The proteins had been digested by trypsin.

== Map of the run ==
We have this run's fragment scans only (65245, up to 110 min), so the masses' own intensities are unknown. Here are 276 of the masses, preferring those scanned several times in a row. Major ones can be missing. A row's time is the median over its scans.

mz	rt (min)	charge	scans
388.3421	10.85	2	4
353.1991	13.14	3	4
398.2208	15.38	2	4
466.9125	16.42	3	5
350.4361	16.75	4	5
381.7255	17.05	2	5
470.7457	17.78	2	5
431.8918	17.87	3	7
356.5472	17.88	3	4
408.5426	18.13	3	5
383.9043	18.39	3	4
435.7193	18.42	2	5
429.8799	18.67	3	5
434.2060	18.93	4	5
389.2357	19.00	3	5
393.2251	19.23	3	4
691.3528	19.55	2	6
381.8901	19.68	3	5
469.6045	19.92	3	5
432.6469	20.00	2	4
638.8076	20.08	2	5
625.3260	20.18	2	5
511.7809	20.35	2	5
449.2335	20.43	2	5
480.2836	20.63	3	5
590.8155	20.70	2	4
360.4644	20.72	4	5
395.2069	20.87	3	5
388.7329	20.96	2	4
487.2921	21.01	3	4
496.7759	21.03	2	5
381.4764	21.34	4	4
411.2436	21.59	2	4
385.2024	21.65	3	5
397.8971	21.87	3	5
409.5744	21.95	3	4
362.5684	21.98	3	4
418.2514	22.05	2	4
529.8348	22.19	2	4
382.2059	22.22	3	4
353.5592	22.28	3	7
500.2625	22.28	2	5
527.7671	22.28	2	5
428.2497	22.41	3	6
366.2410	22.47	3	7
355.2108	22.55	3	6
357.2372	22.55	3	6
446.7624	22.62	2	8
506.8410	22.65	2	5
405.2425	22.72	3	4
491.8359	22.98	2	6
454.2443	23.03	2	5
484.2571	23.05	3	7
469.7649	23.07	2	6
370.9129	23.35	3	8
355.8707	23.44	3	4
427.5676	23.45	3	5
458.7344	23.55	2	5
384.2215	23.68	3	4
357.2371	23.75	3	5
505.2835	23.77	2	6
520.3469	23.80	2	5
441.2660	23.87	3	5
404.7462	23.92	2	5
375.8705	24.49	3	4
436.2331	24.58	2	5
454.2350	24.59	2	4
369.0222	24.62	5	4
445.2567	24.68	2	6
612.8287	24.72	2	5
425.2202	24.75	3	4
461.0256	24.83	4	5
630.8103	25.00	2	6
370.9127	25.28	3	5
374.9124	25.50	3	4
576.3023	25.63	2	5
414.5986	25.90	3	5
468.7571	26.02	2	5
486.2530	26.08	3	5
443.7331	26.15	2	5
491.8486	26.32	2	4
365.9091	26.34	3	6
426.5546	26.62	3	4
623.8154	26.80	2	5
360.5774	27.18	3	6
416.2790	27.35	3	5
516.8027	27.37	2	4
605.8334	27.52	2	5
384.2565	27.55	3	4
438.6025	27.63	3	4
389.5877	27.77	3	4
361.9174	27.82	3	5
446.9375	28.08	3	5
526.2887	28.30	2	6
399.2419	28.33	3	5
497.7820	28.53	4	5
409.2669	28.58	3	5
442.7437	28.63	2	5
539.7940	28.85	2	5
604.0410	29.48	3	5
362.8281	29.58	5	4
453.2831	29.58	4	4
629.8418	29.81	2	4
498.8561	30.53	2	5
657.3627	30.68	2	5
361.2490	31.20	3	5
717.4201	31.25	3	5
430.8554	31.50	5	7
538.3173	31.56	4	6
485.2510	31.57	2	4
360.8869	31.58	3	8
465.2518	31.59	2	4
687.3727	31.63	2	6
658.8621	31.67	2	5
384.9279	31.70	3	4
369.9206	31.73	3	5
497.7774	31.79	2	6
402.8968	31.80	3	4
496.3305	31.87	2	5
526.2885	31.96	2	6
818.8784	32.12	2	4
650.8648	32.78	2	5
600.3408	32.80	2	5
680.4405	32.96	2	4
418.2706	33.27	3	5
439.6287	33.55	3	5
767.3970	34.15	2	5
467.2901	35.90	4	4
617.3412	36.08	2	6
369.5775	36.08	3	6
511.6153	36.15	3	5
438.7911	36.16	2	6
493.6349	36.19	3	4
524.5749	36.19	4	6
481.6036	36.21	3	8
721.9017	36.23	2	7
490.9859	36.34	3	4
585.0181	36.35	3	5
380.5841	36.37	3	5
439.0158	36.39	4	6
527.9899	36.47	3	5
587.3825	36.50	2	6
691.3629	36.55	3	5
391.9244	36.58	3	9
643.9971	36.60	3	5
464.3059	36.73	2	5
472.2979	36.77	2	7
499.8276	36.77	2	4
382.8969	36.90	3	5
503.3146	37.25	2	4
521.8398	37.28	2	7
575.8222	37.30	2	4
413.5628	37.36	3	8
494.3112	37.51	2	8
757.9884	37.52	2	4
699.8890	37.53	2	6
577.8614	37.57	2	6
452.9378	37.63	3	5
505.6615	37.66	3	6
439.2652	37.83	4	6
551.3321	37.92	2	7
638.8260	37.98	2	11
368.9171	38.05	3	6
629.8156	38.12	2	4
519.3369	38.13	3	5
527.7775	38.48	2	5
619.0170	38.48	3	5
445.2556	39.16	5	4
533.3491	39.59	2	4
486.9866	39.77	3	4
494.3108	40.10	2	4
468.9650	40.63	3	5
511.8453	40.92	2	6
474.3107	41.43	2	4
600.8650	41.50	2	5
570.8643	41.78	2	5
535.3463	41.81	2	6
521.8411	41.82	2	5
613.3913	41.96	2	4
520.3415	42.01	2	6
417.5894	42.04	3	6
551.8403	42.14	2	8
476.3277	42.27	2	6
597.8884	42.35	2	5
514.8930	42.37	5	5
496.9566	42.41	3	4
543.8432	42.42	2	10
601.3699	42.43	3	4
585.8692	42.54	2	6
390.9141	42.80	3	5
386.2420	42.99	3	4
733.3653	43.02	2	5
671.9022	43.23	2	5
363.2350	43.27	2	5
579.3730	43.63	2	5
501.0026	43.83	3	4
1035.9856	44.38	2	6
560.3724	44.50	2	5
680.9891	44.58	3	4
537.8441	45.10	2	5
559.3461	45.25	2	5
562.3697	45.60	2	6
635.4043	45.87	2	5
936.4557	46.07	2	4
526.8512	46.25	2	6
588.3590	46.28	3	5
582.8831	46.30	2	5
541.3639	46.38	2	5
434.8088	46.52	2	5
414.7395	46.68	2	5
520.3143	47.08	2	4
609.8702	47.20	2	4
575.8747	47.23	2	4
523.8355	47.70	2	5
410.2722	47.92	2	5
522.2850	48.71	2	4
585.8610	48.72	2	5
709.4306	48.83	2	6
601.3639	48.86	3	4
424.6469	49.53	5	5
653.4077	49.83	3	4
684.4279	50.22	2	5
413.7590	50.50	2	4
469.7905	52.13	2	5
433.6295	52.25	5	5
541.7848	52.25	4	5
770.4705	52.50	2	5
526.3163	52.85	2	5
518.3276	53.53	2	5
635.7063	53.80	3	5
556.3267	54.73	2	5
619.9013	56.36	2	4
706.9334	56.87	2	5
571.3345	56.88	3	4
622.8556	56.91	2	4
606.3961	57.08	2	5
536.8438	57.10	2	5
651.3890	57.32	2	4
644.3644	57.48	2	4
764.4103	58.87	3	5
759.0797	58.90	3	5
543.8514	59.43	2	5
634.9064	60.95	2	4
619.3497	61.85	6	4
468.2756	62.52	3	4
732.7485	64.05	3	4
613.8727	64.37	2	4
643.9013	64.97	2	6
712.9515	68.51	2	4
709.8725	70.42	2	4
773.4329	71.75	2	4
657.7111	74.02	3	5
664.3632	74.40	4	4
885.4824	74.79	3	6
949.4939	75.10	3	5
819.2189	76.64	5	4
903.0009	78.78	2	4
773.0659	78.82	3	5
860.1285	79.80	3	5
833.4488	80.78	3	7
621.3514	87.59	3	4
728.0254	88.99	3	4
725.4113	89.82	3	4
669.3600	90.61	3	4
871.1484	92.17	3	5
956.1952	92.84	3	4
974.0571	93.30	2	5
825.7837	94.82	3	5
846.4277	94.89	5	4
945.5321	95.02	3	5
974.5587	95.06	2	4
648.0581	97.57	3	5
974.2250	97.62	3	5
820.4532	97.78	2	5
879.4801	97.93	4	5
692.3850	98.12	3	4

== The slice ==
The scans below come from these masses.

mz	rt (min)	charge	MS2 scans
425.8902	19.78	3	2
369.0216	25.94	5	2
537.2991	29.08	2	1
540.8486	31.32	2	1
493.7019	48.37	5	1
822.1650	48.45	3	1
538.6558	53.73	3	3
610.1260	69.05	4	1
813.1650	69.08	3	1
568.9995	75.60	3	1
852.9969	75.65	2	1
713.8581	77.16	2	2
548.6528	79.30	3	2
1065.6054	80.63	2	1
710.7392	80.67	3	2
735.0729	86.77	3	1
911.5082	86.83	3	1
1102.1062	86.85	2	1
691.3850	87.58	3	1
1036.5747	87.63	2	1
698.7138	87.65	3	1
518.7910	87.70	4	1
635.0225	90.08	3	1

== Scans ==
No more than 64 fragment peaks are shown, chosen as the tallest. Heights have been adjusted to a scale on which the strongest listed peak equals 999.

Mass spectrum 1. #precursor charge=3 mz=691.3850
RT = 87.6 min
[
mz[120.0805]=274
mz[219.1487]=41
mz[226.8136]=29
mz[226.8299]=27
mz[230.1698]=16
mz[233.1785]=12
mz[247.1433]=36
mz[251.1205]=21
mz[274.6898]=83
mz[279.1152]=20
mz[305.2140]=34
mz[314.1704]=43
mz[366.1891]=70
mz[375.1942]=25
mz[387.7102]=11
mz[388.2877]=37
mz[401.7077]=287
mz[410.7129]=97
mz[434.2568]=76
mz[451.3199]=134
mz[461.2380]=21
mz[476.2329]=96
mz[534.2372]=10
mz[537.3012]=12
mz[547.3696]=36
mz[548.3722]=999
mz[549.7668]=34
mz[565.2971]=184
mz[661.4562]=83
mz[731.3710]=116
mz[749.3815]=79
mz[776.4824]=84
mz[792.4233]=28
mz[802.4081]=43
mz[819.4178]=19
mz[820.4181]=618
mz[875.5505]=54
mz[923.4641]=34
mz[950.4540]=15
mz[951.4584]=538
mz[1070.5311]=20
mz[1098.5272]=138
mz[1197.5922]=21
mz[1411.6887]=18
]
Peak identities: 451.3199 -> y1, 548.3722 -> y2, 274.6898 -> y2²⁺, 661.4562 -> y3, 776.4824 -> y4, 875.5505 -> y5, 434.2568 -> b1, 565.2971 -> b2, 749.3815 -> b4, 820.4181 -> b5, 951.4584 -> b6, 1098.5272 -> b7, 1197.5922 -> b8, 1411.6887 -> b10, 731.3710 -> b4-H2O, 802.4081 -> b5-H2O, 537.3012 -> a2, 792.4233 -> a5, 923.4641 -> a6, 1070.5311 -> a7, 219.1487 -> internal FV-CO, 247.1433 -> internal FV, 251.1205 -> internal MF-CO, 279.1152 -> internal MF, 314.1704 -> internal VVD, 461.2380 -> internal FVVD, 534.2372 -> internal PSAMF, 120.0805 -> immonium F, 305.2140 -> tag ion
Best candidate: (+304.21)-EMPSAMFVVDLPK(+304.21)
Confidence: almost certain
Runners-up: none

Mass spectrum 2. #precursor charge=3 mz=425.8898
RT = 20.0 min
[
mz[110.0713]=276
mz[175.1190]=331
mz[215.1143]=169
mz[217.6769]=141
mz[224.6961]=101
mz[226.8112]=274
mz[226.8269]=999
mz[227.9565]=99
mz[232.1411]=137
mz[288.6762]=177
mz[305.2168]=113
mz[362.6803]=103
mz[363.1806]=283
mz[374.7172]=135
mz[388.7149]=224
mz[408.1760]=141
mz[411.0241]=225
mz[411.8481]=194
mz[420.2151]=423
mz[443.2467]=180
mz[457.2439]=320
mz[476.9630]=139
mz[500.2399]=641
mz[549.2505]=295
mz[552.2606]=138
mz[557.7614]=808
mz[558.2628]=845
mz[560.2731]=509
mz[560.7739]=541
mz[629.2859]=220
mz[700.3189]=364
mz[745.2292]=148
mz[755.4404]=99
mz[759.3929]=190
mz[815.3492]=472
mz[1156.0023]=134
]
Peak identities: 175.1190 -> y1, 232.1411 -> y2, 363.1806 -> y3, 500.2399 -> y4, 629.2859 -> y5, 700.3189 -> y6, 815.3492 -> y7, 408.1760 -> y7²⁺, 288.6762 -> b2²⁺, 388.7149 -> b4²⁺, 457.2439 -> b5²⁺, 215.1143 -> y2-NH3, 759.3929 -> b4-NH3, 420.2151 -> precursor-NH3³⁺, 110.0713 -> immonium H, 305.2168 -> tag ion
Best candidate: (+304.21)-RDAEHMGR
Confidence: almost certain
Runners-up: none

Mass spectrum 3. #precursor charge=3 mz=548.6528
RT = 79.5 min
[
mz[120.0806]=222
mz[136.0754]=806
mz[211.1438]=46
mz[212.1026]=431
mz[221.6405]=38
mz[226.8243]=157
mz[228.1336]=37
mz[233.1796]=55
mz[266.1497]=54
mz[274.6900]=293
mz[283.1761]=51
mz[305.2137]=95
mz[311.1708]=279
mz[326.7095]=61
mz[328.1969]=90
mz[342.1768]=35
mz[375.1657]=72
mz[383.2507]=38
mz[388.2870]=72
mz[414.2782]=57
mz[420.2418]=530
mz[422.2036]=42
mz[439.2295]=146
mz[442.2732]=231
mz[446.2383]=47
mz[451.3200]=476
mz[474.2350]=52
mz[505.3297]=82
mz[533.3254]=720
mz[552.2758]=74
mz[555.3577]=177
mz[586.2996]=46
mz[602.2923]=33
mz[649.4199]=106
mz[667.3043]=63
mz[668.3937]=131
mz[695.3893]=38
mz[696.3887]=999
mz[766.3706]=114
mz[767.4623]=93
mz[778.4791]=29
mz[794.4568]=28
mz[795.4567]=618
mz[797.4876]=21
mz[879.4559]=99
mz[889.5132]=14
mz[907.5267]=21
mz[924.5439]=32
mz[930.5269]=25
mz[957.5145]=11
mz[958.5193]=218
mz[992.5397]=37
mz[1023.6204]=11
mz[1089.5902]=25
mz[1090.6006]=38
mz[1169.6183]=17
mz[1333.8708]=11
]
Peak identities: 552.2758 -> y4, 667.3043 -> y5, 766.3706 -> y6, 879.4559 -> y7, 992.5397 -> y8, 1089.5902 -> y9, 442.2732 -> b1, 221.6405 -> b1²⁺, 555.3577 -> b2, 326.7095 -> b3²⁺, 383.2507 -> b4²⁺, 414.2782 -> a1, 120.0806 -> immonium F, 305.2137 -> tag ion
Best candidate: (+304.21)-HLPLIVDEFTR
Confidence: highly likely
Runners-up: none
Probably mixed in: (+304.21)-DIYVYPNVQFTPK(+304.21) (4+, m/z 548.81): 451.3200 -> y1, 533.3254 -> b2, 649.4199 -> y3, 696.3887 -> b3, 795.4567 -> b4, 924.5439 -> y5, 958.5193 -> b5, 1023.6204 -> y6, 1169.6183 -> b7

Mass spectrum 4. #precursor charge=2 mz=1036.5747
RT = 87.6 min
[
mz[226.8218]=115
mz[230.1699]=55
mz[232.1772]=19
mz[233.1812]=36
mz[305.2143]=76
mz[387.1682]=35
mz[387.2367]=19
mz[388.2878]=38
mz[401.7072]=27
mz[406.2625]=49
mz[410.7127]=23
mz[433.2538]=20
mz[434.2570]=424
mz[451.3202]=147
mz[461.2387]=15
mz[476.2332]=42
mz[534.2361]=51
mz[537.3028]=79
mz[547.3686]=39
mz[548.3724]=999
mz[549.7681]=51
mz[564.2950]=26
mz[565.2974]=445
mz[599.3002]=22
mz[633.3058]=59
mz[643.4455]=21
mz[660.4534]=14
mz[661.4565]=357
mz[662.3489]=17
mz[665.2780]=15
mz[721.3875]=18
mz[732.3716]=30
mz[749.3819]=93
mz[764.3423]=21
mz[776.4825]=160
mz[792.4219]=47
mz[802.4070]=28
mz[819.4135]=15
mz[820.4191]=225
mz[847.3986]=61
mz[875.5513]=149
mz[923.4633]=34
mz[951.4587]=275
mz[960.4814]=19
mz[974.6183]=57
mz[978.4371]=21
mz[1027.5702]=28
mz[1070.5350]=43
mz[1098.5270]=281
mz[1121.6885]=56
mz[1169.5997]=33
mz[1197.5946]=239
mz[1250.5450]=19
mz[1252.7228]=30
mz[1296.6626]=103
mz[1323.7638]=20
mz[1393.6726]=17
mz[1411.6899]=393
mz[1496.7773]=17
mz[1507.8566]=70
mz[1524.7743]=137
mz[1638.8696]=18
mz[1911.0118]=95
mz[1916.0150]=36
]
Same neutral mass as scan 1, at another charge and at about the same time. Recurring here: that scan's b7, b8, b10, y1, y2, y3, y4 and y5.
Peak identities: 451.3202 -> y1, 548.3724 -> y2, 661.4565 -> y3, 776.4825 -> y4, 875.5513 -> y5, 974.6183 -> y6, 1121.6885 -> y7, 1252.7228 -> y8, 1323.7638 -> y9, 1507.8566 -> y11, 434.2570 -> b1, 565.2974 -> b2, 662.3489 -> b3, 749.3819 -> b4, 820.4191 -> b5, 951.4587 -> b6, 1098.5270 -> b7, 1197.5946 -> b8, 1296.6626 -> b9, 1411.6899 -> b10, 1524.7743 -> b11, 643.4455 -> y3-H2O, 802.4070 -> b5-H2O, 1393.6726 -> b10-H2O, 406.2625 -> a1, 537.3028 -> a2, 721.3875 -> a4, 792.4219 -> a5, 923.4633 -> a6, 1070.5350 -> a7, 1169.5997 -> a8, 1496.7773 -> a11, 1027.5702 -> precursor-H2O²⁺, 387.1682 -> internal MPSA, 461.2387 -> internal FVVD, 534.2361 -> internal PSAMF, 633.3058 -> internal PSAMFV, 305.2143 -> tag ion
Best candidate: (+304.21)-EMPSAMFVVDLPK(+304.21)
Confidence: almost certain
Runners-up: none

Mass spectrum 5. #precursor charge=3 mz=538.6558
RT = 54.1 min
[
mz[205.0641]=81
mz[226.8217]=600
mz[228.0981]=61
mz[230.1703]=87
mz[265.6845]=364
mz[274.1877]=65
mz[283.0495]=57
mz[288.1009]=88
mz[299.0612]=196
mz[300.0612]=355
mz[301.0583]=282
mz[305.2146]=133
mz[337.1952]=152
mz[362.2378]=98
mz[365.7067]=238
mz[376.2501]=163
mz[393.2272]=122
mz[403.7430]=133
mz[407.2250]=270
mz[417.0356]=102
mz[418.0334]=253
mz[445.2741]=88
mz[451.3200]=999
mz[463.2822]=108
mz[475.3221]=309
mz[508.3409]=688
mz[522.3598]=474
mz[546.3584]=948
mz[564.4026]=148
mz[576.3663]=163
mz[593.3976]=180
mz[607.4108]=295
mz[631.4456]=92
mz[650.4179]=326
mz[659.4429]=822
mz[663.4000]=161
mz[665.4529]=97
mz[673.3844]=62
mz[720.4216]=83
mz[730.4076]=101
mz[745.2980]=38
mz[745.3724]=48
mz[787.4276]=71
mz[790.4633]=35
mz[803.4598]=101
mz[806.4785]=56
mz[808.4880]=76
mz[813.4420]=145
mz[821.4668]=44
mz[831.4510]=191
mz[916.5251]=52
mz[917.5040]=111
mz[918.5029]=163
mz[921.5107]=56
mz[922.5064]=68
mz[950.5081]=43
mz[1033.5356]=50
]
Peak identities: 451.3200 -> y1, 522.3598 -> y2, 593.3976 -> y3, 650.4179 -> y4, 808.4880 -> y6, 362.2378 -> b1, 475.3221 -> b2, 546.3584 -> b3, 659.4429 -> b4, 806.4785 -> b5, 576.3663 -> y3-NH3, 631.4456 -> a4, 305.2146 -> tag ion
Best candidate: (+304.21)-GIAIM(+15.99)GTGAAK(+304.21)
Confidence: almost certain
Runners-up: none

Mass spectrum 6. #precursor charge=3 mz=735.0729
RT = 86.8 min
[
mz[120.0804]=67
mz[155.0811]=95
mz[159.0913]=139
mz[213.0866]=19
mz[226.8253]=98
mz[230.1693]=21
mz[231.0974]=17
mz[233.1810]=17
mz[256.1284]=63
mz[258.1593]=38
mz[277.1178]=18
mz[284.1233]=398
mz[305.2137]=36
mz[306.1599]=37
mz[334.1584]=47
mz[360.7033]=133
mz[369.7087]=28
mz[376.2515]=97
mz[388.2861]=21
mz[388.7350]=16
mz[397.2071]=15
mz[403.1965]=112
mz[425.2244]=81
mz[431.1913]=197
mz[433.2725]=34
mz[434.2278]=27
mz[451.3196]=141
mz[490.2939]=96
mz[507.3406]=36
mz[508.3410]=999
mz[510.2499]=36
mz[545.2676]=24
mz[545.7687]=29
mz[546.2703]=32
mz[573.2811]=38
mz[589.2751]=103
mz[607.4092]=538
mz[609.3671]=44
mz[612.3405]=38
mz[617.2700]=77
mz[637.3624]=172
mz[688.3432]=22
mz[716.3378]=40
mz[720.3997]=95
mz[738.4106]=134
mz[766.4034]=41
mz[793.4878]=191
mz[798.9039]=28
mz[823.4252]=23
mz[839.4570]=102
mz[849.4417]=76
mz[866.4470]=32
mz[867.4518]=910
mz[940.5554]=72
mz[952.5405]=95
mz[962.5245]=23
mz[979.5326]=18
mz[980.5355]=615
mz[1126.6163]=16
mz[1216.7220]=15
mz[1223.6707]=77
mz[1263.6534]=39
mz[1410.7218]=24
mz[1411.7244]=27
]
Peak identities: 451.3196 -> y1, 508.3410 -> y2, 607.4092 -> y3, 793.4878 -> y4, 940.5554 -> y5, 1126.6163 -> y7, 1223.6707 -> y8, 612.3405 -> y8²⁺, 376.2515 -> b1, 433.2725 -> b2, 490.2939 -> b3, 637.3624 -> b4, 738.4106 -> b5, 867.4518 -> b6, 980.5355 -> b7, 1263.6534 -> b10, 1410.7218 -> b11, 388.7350 -> y4-NH3²⁺, 720.3997 -> b5-H2O, 849.4417 -> b6-H2O, 962.5245 -> b7-H2O, 609.3671 -> a4, 839.4570 -> a6, 952.5405 -> a7, 155.0811 -> internal PG, 213.0866 -> internal TE-H2O, 231.0974 -> internal TE, 277.1178 -> internal EF, 284.1233 -> internal PGE, 397.2071 -> internal EIPG, 431.1913 -> internal PGEF, 617.2700 -> internal PGEFW, 716.3378 -> internal PGEFWV, 120.0804 -> immonium F, 159.0913 -> immonium W, 305.2137 -> tag ion, 1411.7244 -> b11+i
Best candidate: (+304.21)-AGGFTEIPGEFWVGK(+304.21)
Confidence: almost certain
Runners-up: none

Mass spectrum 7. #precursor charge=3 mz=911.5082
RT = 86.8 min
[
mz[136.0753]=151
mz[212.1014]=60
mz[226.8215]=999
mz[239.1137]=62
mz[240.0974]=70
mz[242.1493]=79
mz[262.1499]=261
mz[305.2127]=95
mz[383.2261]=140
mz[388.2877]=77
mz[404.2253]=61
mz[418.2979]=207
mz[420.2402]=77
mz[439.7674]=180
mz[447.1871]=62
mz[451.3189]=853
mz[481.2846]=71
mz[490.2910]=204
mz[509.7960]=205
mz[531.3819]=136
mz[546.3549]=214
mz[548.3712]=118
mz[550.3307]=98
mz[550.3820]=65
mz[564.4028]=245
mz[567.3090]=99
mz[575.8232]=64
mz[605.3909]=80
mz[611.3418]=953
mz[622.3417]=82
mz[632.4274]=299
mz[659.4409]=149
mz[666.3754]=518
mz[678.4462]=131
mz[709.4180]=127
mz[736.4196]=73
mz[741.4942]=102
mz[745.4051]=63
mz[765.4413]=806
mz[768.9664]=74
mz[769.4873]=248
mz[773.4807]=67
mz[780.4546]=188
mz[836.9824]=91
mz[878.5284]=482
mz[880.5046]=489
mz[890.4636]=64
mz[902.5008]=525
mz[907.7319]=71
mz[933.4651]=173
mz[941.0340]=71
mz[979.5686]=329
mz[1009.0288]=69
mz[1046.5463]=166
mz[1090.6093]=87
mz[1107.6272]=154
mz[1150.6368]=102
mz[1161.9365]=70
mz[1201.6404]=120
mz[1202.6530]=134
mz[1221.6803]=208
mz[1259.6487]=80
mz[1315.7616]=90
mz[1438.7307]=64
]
Peak identities: 451.3189 -> y1, 564.4028 -> y2, 678.4462 -> y3, 880.5046 -> y5, 490.2910 -> y6²⁺, 1107.6272 -> y7, 420.2402 -> b1, 567.3090 -> b2, 666.3754 -> b3, 765.4413 -> b4, 878.5284 -> b5, 979.5686 -> b6, 1150.6368 -> b8, 1221.6803 -> b9, 481.2846 -> y6-H2O²⁺, 1090.6093 -> y7-NH3, 136.0753 -> immonium Y, 305.2127 -> tag ion
Best candidate: (+304.21)-DFVVLTGNAYLQQVDSNIK(+304.21)
Confidence: almost certain
Runners-up: none

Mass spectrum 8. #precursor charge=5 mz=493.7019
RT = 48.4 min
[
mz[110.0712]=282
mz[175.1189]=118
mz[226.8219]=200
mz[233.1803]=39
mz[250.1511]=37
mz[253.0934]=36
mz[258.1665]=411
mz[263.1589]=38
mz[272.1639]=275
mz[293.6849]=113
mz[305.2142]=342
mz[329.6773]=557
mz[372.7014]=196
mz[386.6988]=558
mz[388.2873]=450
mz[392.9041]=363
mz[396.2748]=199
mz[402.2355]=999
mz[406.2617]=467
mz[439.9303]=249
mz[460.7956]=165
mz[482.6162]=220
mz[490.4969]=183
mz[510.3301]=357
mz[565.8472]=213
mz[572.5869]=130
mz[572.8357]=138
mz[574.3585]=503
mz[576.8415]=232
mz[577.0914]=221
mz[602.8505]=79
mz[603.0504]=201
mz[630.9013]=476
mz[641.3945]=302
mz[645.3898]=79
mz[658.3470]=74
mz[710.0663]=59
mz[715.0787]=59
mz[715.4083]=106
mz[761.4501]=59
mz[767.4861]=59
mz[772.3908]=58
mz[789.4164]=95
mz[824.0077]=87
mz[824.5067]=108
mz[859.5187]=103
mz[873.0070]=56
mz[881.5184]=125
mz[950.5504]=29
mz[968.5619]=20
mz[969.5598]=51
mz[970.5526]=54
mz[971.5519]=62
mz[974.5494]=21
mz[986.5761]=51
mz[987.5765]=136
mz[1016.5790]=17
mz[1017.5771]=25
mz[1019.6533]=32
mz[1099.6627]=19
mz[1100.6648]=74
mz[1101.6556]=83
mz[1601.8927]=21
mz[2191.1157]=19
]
Peak identities: 175.1189 -> y1, 396.2748 -> y4²⁺, 460.7956 -> y5²⁺, 1019.6533 -> y6, 510.3301 -> y6²⁺, 574.3585 -> y7²⁺, 630.9013 -> y8²⁺, 603.0504 -> y10³⁺, 641.3945 -> y11³⁺, 406.2617 -> b1, 272.1639 -> b2²⁺, 658.3470 -> b3, 329.6773 -> b3²⁺, 772.3908 -> b4, 386.6988 -> b4²⁺, 602.8505 -> b5²⁺, 402.2355 -> b5³⁺, 439.9303 -> b6³⁺, 482.6162 -> b7³⁺, 565.8472 -> y7-NH3²⁺, 263.1589 -> b2-H2O²⁺, 253.0934 -> internal HD, 110.0712 -> immonium H, 305.2142 -> tag ion
Best candidate: (+304.21)-THDNK(+304.21)LQVEAIK(+304.21)R
Confidence: almost certain
Runners-up: none

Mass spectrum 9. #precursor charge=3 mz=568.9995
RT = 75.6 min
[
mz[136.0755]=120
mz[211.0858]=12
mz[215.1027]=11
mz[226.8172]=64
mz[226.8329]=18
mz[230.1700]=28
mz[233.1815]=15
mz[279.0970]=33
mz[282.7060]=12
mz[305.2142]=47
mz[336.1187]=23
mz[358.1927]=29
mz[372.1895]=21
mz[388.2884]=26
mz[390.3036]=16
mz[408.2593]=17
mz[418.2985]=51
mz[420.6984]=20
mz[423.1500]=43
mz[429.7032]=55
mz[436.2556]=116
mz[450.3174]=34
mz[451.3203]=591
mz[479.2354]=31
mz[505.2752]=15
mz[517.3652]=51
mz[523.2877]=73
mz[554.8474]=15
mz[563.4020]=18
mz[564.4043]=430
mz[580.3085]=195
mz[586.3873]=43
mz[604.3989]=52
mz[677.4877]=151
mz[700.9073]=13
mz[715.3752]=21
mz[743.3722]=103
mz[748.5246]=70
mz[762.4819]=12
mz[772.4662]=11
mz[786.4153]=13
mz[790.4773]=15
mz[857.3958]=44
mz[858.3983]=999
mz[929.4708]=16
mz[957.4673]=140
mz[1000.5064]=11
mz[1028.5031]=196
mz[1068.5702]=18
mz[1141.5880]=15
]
Peak identities: 451.3203 -> y1, 564.4043 -> y2, 282.7060 -> y2²⁺, 677.4877 -> y3, 748.5246 -> y4, 436.2556 -> b1, 523.2877 -> b2, 580.3085 -> b3, 743.3722 -> b4, 858.3983 -> b5, 957.4673 -> b6, 1028.5031 -> b7, 1141.5880 -> b8, 505.2752 -> b2-H2O, 408.2593 -> a1, 715.3752 -> a4, 929.4708 -> a6, 1000.5064 -> a7, 215.1027 -> internal DV, 279.0970 -> internal YD, 336.1187 -> internal GYD, 423.1500 -> internal SGYD, 136.0755 -> immonium Y, 305.2142 -> tag ion
Best candidate: (+304.21)-MSGYDVALIK(+304.21)
Confidence: almost certain
Runners-up: none

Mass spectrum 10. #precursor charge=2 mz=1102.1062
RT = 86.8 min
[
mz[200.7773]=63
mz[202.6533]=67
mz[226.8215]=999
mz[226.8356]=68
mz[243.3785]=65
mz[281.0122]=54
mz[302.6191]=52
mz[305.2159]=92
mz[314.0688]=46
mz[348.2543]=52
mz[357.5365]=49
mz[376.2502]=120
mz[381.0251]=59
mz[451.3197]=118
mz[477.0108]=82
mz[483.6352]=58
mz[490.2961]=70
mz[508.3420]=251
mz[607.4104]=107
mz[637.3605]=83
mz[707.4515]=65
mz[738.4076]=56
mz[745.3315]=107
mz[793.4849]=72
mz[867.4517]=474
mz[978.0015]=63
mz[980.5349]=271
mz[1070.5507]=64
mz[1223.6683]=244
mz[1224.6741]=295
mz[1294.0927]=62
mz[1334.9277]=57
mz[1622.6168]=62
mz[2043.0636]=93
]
The same neutral mass as scan 6, at another charge and at about the same time. Shared peaks include scan 6's b5, b6, b7, y1, y2, y3, y4 and y8.
Peak identities: 451.3197 -> y1, 508.3420 -> y2, 607.4104 -> y3, 793.4849 -> y4, 1223.6683 -> y8, 376.2502 -> b1, 490.2961 -> b3, 637.3605 -> b4, 738.4076 -> b5, 867.4517 -> b6, 980.5349 -> b7, 348.2543 -> a1, 305.2159 -> tag ion, 1224.6741 -> y8+i
Best candidate: (+304.21)-AGGFTEIPGEFWVGK(+304.21)
Confidence: almost certain
Runners-up: none

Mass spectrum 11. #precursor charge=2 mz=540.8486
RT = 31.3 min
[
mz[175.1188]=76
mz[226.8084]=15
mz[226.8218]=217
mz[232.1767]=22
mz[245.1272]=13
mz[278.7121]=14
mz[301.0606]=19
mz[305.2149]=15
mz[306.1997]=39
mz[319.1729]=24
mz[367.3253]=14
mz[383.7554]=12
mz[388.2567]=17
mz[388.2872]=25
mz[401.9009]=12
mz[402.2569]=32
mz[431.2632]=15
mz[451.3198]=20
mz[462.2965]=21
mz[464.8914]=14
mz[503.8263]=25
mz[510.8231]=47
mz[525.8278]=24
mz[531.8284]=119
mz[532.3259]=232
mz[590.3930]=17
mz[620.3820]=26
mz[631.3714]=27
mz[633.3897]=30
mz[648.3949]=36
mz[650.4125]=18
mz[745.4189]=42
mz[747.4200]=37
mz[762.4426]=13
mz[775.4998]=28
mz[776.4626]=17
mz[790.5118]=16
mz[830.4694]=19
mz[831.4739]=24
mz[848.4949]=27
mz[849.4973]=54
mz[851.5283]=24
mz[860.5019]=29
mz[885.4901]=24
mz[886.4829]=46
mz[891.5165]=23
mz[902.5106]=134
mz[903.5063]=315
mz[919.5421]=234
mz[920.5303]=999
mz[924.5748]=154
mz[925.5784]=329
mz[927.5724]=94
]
Peak identities: none made
Best candidate: no reliable match

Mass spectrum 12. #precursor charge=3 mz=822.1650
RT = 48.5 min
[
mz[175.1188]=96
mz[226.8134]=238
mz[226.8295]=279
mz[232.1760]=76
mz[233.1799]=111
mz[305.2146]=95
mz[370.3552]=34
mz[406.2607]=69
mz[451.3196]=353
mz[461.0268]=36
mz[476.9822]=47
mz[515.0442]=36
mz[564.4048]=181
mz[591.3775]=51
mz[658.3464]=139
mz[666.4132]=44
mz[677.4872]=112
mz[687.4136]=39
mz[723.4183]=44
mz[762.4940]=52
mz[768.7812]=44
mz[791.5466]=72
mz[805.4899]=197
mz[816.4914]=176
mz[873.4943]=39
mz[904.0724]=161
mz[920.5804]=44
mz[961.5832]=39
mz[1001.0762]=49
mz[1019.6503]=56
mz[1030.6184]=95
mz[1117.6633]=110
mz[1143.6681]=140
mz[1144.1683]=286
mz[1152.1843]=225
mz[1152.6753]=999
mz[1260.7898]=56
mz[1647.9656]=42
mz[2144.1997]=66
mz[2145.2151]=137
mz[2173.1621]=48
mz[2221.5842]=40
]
The same neutral mass as scan 8, at another charge and at about the same time. Recurring here: scan 8's b1, b3, y1 and y6.
Peak identities: 175.1188 -> y1, 791.5466 -> y4, 920.5804 -> y5, 1019.6503 -> y6, 1260.7898 -> y8, 904.0724 -> y10²⁺, 961.5832 -> y11²⁺, 406.2607 -> b1, 658.3464 -> b3, 723.4183 -> b7²⁺, 816.4914 -> precursor-NH3³⁺, 305.2146 -> tag ion
Best candidate: (+304.21)-THDNK(+304.21)LQVEAIK(+304.21)R
Confidence: almost certain
Runners-up: none

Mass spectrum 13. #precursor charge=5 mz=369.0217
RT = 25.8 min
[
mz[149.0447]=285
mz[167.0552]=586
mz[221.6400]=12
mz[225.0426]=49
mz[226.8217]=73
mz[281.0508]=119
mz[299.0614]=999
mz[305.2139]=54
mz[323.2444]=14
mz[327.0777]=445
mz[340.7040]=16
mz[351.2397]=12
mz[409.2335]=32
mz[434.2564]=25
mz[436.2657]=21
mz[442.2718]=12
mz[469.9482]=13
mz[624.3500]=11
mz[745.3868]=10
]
Peak identities: none made
Best candidate: unidentified

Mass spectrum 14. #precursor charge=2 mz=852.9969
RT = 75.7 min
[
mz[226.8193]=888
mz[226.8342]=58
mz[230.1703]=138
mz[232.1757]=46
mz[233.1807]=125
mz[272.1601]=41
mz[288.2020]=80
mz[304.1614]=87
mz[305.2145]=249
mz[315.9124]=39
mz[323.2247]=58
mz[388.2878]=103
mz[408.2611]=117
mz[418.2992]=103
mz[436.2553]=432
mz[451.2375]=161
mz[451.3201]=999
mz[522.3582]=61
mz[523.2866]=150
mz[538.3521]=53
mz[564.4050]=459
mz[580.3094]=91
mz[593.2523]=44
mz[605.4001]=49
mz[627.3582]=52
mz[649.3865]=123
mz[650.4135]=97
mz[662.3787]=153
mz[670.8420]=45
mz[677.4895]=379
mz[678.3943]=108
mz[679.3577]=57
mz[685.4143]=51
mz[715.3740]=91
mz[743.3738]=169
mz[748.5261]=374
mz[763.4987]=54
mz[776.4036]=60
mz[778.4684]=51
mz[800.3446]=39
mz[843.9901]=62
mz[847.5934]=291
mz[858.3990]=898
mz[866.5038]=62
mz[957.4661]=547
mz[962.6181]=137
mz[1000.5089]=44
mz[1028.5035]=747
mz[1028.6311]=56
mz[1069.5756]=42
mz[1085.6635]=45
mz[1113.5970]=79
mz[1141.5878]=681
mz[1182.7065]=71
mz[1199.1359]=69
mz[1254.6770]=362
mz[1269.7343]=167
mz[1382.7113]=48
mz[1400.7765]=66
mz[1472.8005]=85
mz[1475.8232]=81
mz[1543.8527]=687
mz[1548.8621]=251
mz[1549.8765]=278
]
The same neutral mass as scan 9, at another charge and at about the same time. Recurring here: scan 9's b5, b6, b7, b8, y1, y2, y3 and y4.
Peak identities: 451.3201 -> y1, 564.4050 -> y2, 677.4895 -> y3, 748.5261 -> y4, 847.5934 -> y5, 962.6181 -> y6, 1182.7065 -> y8, 1269.7343 -> y9, 436.2553 -> b1, 523.2866 -> b2, 580.3094 -> b3, 743.3738 -> b4, 858.3990 -> b5, 957.4661 -> b6, 1028.5035 -> b7, 1141.5878 -> b8, 1254.6770 -> b9, 408.2611 -> a1, 715.3740 -> a4, 1000.5089 -> a7, 1113.5970 -> a8, 843.9901 -> precursor-H2O²⁺, 305.2145 -> tag ion
Best candidate: (+304.21)-MSGYDVALIK(+304.21)
Confidence: almost certain
Runners-up: none

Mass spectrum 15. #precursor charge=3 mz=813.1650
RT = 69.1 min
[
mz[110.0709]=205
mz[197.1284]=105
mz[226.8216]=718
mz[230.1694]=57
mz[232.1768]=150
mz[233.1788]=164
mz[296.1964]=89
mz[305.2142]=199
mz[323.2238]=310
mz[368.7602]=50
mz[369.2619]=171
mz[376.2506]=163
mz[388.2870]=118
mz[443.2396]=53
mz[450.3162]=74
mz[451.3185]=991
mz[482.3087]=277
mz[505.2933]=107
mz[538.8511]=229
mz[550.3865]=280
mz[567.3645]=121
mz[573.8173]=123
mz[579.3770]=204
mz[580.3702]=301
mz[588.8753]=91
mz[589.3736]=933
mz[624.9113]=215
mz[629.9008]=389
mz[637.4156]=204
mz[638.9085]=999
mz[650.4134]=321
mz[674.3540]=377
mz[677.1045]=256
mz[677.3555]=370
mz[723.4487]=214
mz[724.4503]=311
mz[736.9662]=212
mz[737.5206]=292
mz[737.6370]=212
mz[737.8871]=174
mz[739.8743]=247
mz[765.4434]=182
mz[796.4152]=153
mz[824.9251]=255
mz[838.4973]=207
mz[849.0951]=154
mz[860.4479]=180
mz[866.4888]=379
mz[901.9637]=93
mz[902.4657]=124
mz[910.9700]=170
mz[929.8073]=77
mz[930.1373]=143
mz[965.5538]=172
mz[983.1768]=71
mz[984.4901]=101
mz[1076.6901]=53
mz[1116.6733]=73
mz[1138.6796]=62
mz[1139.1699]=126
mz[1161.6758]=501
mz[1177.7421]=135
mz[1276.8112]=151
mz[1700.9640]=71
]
Peak identities: 451.3185 -> y1, 579.3770 -> y2, 650.4134 -> y3, 765.4434 -> y4, 866.4888 -> y5, 965.5538 -> y6, 1161.6758 -> y8, 1700.9640 -> y13, 737.5206 -> b1, 369.2619 -> b1²⁺, 482.3087 -> b3²⁺, 1076.6901 -> b4, 538.8511 -> b4²⁺, 1177.7421 -> b5, 589.3736 -> b5²⁺, 1276.8112 -> b6, 638.9085 -> b6²⁺, 736.9662 -> b8²⁺, 580.3702 -> b5-H2O²⁺, 629.9008 -> b6-H2O²⁺, 197.1284 -> internal VP, 296.1964 -> internal VPV, 305.2142 -> tag ion
Best candidate: (+304.21)-K(+304.21)PEITVPVVTDAQK(+304.21)
Confidence: almost certain
Runners-up: none

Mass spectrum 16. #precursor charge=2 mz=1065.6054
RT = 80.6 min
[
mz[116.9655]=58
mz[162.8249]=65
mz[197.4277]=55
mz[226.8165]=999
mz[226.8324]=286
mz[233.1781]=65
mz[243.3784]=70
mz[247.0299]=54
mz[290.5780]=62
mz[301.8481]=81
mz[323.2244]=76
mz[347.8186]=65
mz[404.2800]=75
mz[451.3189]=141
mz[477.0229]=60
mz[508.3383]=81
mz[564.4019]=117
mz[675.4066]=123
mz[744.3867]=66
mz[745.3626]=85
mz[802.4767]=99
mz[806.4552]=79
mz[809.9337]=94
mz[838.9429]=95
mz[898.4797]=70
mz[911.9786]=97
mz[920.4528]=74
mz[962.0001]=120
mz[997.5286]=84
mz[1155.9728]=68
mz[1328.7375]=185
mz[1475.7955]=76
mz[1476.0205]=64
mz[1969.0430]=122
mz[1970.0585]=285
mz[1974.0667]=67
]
Peak identities: 451.3189 -> y1, 508.3383 -> y2, 802.4767 -> y4, 675.4066 -> y6²⁺, 806.4552 -> y8²⁺, 404.2800 -> b1, 1328.7375 -> b6, 1475.7955 -> b7
Best candidate: (+304.21)-VDFDK(+304.21)DFFGK(+304.21)
Confidence: almost certain
Runners-up: none

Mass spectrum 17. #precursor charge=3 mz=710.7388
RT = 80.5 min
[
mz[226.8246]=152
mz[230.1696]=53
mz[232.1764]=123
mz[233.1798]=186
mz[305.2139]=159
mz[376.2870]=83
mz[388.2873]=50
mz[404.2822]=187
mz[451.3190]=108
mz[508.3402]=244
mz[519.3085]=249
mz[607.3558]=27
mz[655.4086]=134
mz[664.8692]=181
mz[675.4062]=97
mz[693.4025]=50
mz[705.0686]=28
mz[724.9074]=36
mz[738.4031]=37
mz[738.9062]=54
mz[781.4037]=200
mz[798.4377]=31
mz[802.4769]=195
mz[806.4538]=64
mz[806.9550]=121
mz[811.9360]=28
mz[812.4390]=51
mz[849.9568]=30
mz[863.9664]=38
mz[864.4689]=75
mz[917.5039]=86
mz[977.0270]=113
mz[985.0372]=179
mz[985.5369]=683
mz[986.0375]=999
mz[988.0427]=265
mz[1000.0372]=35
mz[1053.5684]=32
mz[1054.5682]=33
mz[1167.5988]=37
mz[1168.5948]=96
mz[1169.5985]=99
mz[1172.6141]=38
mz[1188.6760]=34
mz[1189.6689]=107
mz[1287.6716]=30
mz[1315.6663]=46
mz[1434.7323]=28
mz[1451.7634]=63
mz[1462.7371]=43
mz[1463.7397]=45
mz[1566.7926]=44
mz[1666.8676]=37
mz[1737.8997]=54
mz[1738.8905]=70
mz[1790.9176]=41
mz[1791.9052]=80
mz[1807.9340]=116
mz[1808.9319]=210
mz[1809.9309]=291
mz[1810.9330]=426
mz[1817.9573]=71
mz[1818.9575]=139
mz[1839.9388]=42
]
Same neutral mass as scan 16, in a different charge state and at about the same time. Recurring here: scan 16's b1, y1, y2, y4, y6²⁺ and y8²⁺.
Peak identities: 451.3190 -> y1, 508.3402 -> y2, 655.4086 -> y3, 802.4769 -> y4, 917.5039 -> y5, 675.4062 -> y6²⁺, 806.4538 -> y8²⁺, 863.9664 -> y9²⁺, 404.2822 -> b1, 519.3085 -> b2, 781.4037 -> b4, 607.3558 -> b5²⁺, 664.8692 -> b6²⁺, 738.4031 -> b7²⁺, 811.9360 -> b8²⁺, 376.2870 -> a1, 705.0686 -> precursor-NH3³⁺, 305.2139 -> tag ion, 738.9062 -> b7²⁺+i, 806.9550 -> y8²⁺+i, 812.4390 -> b8²⁺+i, 864.4689 -> y9²⁺+i
Best candidate: (+304.21)-VDFDK(+304.21)DFFGK(+304.21)
Confidence: almost certain
Runners-up: none

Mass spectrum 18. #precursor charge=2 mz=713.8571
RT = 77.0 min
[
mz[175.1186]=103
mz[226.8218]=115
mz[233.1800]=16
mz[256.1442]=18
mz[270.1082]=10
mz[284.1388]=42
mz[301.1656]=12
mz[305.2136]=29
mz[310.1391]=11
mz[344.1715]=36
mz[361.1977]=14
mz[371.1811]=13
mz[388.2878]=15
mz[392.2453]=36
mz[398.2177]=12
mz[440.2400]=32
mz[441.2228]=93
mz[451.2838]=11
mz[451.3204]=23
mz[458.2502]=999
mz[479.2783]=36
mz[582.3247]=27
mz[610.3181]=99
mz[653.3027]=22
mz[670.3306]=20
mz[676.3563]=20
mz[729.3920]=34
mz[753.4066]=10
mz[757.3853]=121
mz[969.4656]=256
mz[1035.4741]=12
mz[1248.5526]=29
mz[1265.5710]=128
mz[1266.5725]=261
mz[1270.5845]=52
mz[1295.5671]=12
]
Peak identities: 175.1186 -> y1, 361.1977 -> y2, 458.2502 -> y3, 670.3306 -> y5, 1035.4741 -> y8, 392.2453 -> b1, 479.2783 -> b2, 610.3181 -> b3, 757.3853 -> b4, 969.4656 -> b6, 344.1715 -> y2-NH3, 440.2400 -> y3-H2O, 441.2228 -> y3-NH3, 653.3027 -> y5-NH3, 451.2838 -> a2, 582.3247 -> a3, 729.3920 -> a4, 256.1442 -> internal PW-CO, 284.1388 -> internal PW, 310.1391 -> internal PDP, 305.2136 -> tag ion
Best candidate: (+304.21)-SSMFPDPWR
Confidence: almost certain
Runners-up: none

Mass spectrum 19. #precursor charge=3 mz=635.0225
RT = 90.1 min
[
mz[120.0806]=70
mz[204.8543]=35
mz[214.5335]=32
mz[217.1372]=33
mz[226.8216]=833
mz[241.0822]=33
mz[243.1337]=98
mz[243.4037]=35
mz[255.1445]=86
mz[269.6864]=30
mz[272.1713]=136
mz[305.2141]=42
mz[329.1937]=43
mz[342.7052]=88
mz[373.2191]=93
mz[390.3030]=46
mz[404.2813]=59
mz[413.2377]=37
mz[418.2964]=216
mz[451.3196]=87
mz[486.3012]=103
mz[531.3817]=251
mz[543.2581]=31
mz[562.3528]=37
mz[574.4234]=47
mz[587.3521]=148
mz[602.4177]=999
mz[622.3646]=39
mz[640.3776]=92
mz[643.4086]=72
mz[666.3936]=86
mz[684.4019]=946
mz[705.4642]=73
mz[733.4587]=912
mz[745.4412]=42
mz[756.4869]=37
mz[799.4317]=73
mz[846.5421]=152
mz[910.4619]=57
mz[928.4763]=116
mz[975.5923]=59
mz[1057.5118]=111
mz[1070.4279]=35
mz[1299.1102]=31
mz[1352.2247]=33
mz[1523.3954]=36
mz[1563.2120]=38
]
Peak identities: 272.1713 -> y2, 373.2191 -> y3, 486.3012 -> y4, 587.3521 -> y5, 684.4019 -> y6, 342.7052 -> y6²⁺, 799.4317 -> y7, 928.4763 -> y8, 1057.5118 -> y9, 418.2964 -> b1, 531.3817 -> b2, 602.4177 -> b3, 733.4587 -> b4, 846.5421 -> b5, 975.5923 -> b6, 255.1445 -> y2-NH3, 666.3936 -> y6-H2O, 910.4619 -> y8-H2O, 390.3030 -> a1, 574.4234 -> a3, 705.4642 -> a4, 243.1337 -> internal LE, 413.2377 -> internal PTLT, 305.2141 -> tag ion
Best candidate: (+304.21)-LLAMLEEDPTLTPR
Confidence: almost certain
Runners-up: none

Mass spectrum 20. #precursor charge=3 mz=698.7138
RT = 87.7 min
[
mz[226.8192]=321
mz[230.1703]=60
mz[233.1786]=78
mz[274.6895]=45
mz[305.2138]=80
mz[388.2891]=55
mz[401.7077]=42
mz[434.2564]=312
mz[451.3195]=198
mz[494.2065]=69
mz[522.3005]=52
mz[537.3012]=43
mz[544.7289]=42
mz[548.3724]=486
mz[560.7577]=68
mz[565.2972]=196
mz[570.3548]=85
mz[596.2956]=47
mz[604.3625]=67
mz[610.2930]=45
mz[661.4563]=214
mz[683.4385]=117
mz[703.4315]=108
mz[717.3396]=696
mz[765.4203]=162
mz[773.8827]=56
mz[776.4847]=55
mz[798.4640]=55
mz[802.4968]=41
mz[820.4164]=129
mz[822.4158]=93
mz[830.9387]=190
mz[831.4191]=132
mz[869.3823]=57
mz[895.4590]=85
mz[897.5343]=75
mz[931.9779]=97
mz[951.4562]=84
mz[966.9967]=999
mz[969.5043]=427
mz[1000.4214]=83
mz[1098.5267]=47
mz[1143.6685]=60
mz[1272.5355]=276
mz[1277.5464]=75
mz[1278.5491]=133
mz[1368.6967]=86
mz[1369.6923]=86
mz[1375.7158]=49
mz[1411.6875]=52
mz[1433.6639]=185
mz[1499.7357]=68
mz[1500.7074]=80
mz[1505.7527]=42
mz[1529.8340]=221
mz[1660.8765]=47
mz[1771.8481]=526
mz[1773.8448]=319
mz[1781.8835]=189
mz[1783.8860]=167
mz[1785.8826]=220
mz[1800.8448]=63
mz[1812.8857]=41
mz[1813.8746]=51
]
Relative to scan 4, this peptide measures about 21.98 Da heavier. Shared peaks include that scan's b1, b2, b5, b6, b7, y1, y2 and y3. Shifted by that mass: scan 4's b10 to 1433.6639, y4 to 798.4640, y5 to 897.5343, y7 to 1143.6685, y11 to 1529.8340.
Peak identities: 451.3195 -> y1, 548.3724 -> y2, 274.6895 -> y2²⁺, 661.4563 -> y3, 798.4640 -> y4, 897.5343 -> y5, 1143.6685 -> y7, 1529.8340 -> y11, 765.4203 -> y11²⁺, 1660.8765 -> y12, 830.9387 -> y12²⁺, 434.2564 -> b1, 565.2972 -> b2, 820.4164 -> b5, 951.4562 -> b6, 1098.5267 -> b7, 1433.6639 -> b10, 537.3012 -> a2, 305.2138 -> tag ion
Best candidate: (+304.21)-EMPSAMFVVDLPK(+304.21) plus a sodium ion in place of a proton (+21.982 Da), site not determined
Confidence: highly likely
Runners-up: none

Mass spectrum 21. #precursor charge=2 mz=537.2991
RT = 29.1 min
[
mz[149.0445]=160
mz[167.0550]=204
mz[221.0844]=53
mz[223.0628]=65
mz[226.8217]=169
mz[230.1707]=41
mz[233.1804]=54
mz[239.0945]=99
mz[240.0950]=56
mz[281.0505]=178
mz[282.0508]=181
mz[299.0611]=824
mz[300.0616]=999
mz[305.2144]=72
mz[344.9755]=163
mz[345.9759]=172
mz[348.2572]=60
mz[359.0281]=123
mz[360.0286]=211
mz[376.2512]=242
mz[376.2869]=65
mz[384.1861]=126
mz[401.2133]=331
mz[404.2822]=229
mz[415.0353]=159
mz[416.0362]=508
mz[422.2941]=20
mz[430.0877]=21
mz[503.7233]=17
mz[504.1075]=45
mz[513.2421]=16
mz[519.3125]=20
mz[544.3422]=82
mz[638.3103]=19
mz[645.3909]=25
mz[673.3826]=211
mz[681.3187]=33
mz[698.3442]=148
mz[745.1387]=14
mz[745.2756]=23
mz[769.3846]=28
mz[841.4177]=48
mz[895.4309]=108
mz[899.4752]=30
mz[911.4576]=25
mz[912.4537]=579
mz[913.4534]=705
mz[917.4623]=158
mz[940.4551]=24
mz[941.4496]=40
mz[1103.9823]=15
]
Peak identities: 401.2133 -> y3, 698.3442 -> y6, 376.2512 -> b1, 544.3422 -> b3, 673.3826 -> b4, 899.4752 -> b6, 384.1861 -> y3-NH3, 681.3187 -> y6-NH3, 348.2572 -> a1, 645.3909 -> a4, 305.2144 -> tag ion
Best candidate: (+304.21)-APAEPQ(+0.98)R
Confidence: highly likely
Runners-up: none

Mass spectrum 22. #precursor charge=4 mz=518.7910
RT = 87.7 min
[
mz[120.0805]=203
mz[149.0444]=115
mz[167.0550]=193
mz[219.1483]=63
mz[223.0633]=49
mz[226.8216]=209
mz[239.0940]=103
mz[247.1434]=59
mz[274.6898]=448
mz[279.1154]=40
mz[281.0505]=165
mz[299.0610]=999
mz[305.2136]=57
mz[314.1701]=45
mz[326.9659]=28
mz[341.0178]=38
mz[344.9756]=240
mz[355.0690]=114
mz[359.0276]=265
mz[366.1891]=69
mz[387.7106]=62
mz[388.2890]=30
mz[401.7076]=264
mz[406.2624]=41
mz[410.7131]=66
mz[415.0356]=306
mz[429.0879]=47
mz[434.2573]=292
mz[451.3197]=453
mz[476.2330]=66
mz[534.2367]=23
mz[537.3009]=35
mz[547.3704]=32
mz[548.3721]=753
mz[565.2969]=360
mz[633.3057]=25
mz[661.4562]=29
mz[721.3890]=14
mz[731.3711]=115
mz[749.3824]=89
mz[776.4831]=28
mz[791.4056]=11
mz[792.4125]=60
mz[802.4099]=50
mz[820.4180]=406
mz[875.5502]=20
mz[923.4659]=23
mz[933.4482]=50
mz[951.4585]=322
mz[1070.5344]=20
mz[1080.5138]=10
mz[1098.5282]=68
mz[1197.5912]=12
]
The same neutral mass as scan 4, at another charge and at about the same time. The peaks in common include scan 4's b6, b7, b8, y1, y2, y3, y4 and y5.
Peak identities: 451.3197 -> y1, 548.3721 -> y2, 274.6898 -> y2²⁺, 661.4562 -> y3, 776.4831 -> y4, 875.5502 -> y5, 434.2573 -> b1, 565.2969 -> b2, 749.3824 -> b4, 820.4180 -> b5, 951.4585 -> b6, 1098.5282 -> b7, 1197.5912 -> b8, 731.3711 -> b4-H2O, 802.4099 -> b5-H2O, 933.4482 -> b6-H2O, 1080.5138 -> b7-H2O, 406.2624 -> a1, 537.3009 -> a2, 721.3890 -> a4, 923.4659 -> a6, 1070.5344 -> a7, 219.1483 -> internal FV-CO, 247.1434 -> internal FV, 279.1154 -> internal MF, 314.1701 -> internal VVD, 534.2367 -> internal PSAMF, 633.3057 -> internal PSAMFV, 120.0805 -> immonium F, 305.2136 -> tag ion
Best candidate: (+304.21)-EMPSAMFVVDLPK(+304.21)
Confidence: almost certain
Runners-up: none

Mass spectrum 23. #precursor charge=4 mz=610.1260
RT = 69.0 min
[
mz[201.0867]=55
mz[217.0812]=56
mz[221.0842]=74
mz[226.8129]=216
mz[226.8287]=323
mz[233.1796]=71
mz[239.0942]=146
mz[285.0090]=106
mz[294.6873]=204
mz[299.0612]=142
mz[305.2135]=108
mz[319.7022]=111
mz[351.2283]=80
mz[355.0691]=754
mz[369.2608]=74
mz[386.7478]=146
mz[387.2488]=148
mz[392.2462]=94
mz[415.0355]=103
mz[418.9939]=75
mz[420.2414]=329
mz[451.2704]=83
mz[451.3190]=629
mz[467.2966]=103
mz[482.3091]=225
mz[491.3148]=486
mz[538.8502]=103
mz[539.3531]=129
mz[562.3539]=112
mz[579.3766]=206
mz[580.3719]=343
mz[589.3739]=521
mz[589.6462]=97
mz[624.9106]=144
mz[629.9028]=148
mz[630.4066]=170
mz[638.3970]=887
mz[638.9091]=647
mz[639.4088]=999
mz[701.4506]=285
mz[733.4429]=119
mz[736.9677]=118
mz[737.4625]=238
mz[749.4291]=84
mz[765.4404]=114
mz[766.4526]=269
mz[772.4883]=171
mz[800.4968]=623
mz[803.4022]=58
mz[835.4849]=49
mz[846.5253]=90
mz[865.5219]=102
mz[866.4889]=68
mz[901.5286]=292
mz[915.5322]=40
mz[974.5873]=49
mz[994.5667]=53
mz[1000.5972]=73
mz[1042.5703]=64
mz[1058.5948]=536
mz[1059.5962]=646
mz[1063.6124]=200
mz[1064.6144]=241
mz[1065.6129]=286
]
Same neutral mass as scan 15, in a different charge state and at about the same time. Recurring here: that scan's b4²⁺, b5²⁺, b6²⁺, b8²⁺, y1, y2, y4 and y5.
Peak identities: 451.3190 -> y1, 579.3766 -> y2, 765.4404 -> y4, 866.4889 -> y5, 1064.6144 -> y7, 369.2608 -> b1²⁺, 482.3091 -> b3²⁺, 538.8502 -> b4²⁺, 589.3739 -> b5²⁺, 638.9091 -> b6²⁺, 736.9677 -> b8²⁺, 562.3539 -> y2-NH3, 580.3719 -> b5-H2O²⁺, 629.9028 -> b6-H2O²⁺, 305.2135 -> tag ion, 539.3531 -> b4²⁺+i, 630.4066 -> b6-H2O²⁺+i, 639.4088 -> b6²⁺+i, 1065.6129 -> y7+i
Best candidate: (+304.21)-K(+304.21)PEITVPVVTDAQK(+304.21)
Confidence: almost certain
Runners-up: none

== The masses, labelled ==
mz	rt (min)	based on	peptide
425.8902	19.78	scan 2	(+304.21)-RDAEHMGR
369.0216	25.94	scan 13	unlabelled
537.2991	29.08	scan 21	(+304.21)-APAEPQ(+0.98)R
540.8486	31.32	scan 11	unlabelled
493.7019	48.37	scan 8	(+304.21)-THDNK(+304.21)LQVEAIK(+304.21)R
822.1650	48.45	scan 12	(+304.21)-THDNK(+304.21)LQVEAIK(+304.21)R
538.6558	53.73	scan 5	(+304.21)-GIAIM(+15.99)GTGAAK(+304.21)
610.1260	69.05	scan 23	(+304.21)-K(+304.21)PEITVPVVTDAQK(+304.21)
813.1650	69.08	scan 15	(+304.21)-K(+304.21)PEITVPVVTDAQK(+304.21)
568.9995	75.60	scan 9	(+304.21)-MSGYDVALIK(+304.21)
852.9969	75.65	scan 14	(+304.21)-MSGYDVALIK(+304.21)
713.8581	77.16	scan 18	(+304.21)-SSMFPDPWR
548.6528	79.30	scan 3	(+304.21)-HLPLIVDEFTR
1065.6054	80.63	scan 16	(+304.21)-VDFDK(+304.21)DFFGK(+304.21)
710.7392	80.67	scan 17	(+304.21)-VDFDK(+304.21)DFFGK(+304.21)
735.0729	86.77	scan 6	(+304.21)-AGGFTEIPGEFWVGK(+304.21)
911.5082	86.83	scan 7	(+304.21)-DFVVLTGNAYLQQVDSNIK(+304.21)
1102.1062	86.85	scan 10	(+304.21)-AGGFTEIPGEFWVGK(+304.21)
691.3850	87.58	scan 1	(+304.21)-EMPSAMFVVDLPK(+304.21)
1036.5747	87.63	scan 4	(+304.21)-EMPSAMFVVDLPK(+304.21)
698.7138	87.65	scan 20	(+304.21)-EMPSAMFVVDLPK(+304.21) with a sodium ion in place of a proton (+21.982 Da); the site is not settled
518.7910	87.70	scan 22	(+304.21)-EMPSAMFVVDLPK(+304.21)
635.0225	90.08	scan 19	(+304.21)-LLAMLEEDPTLTPR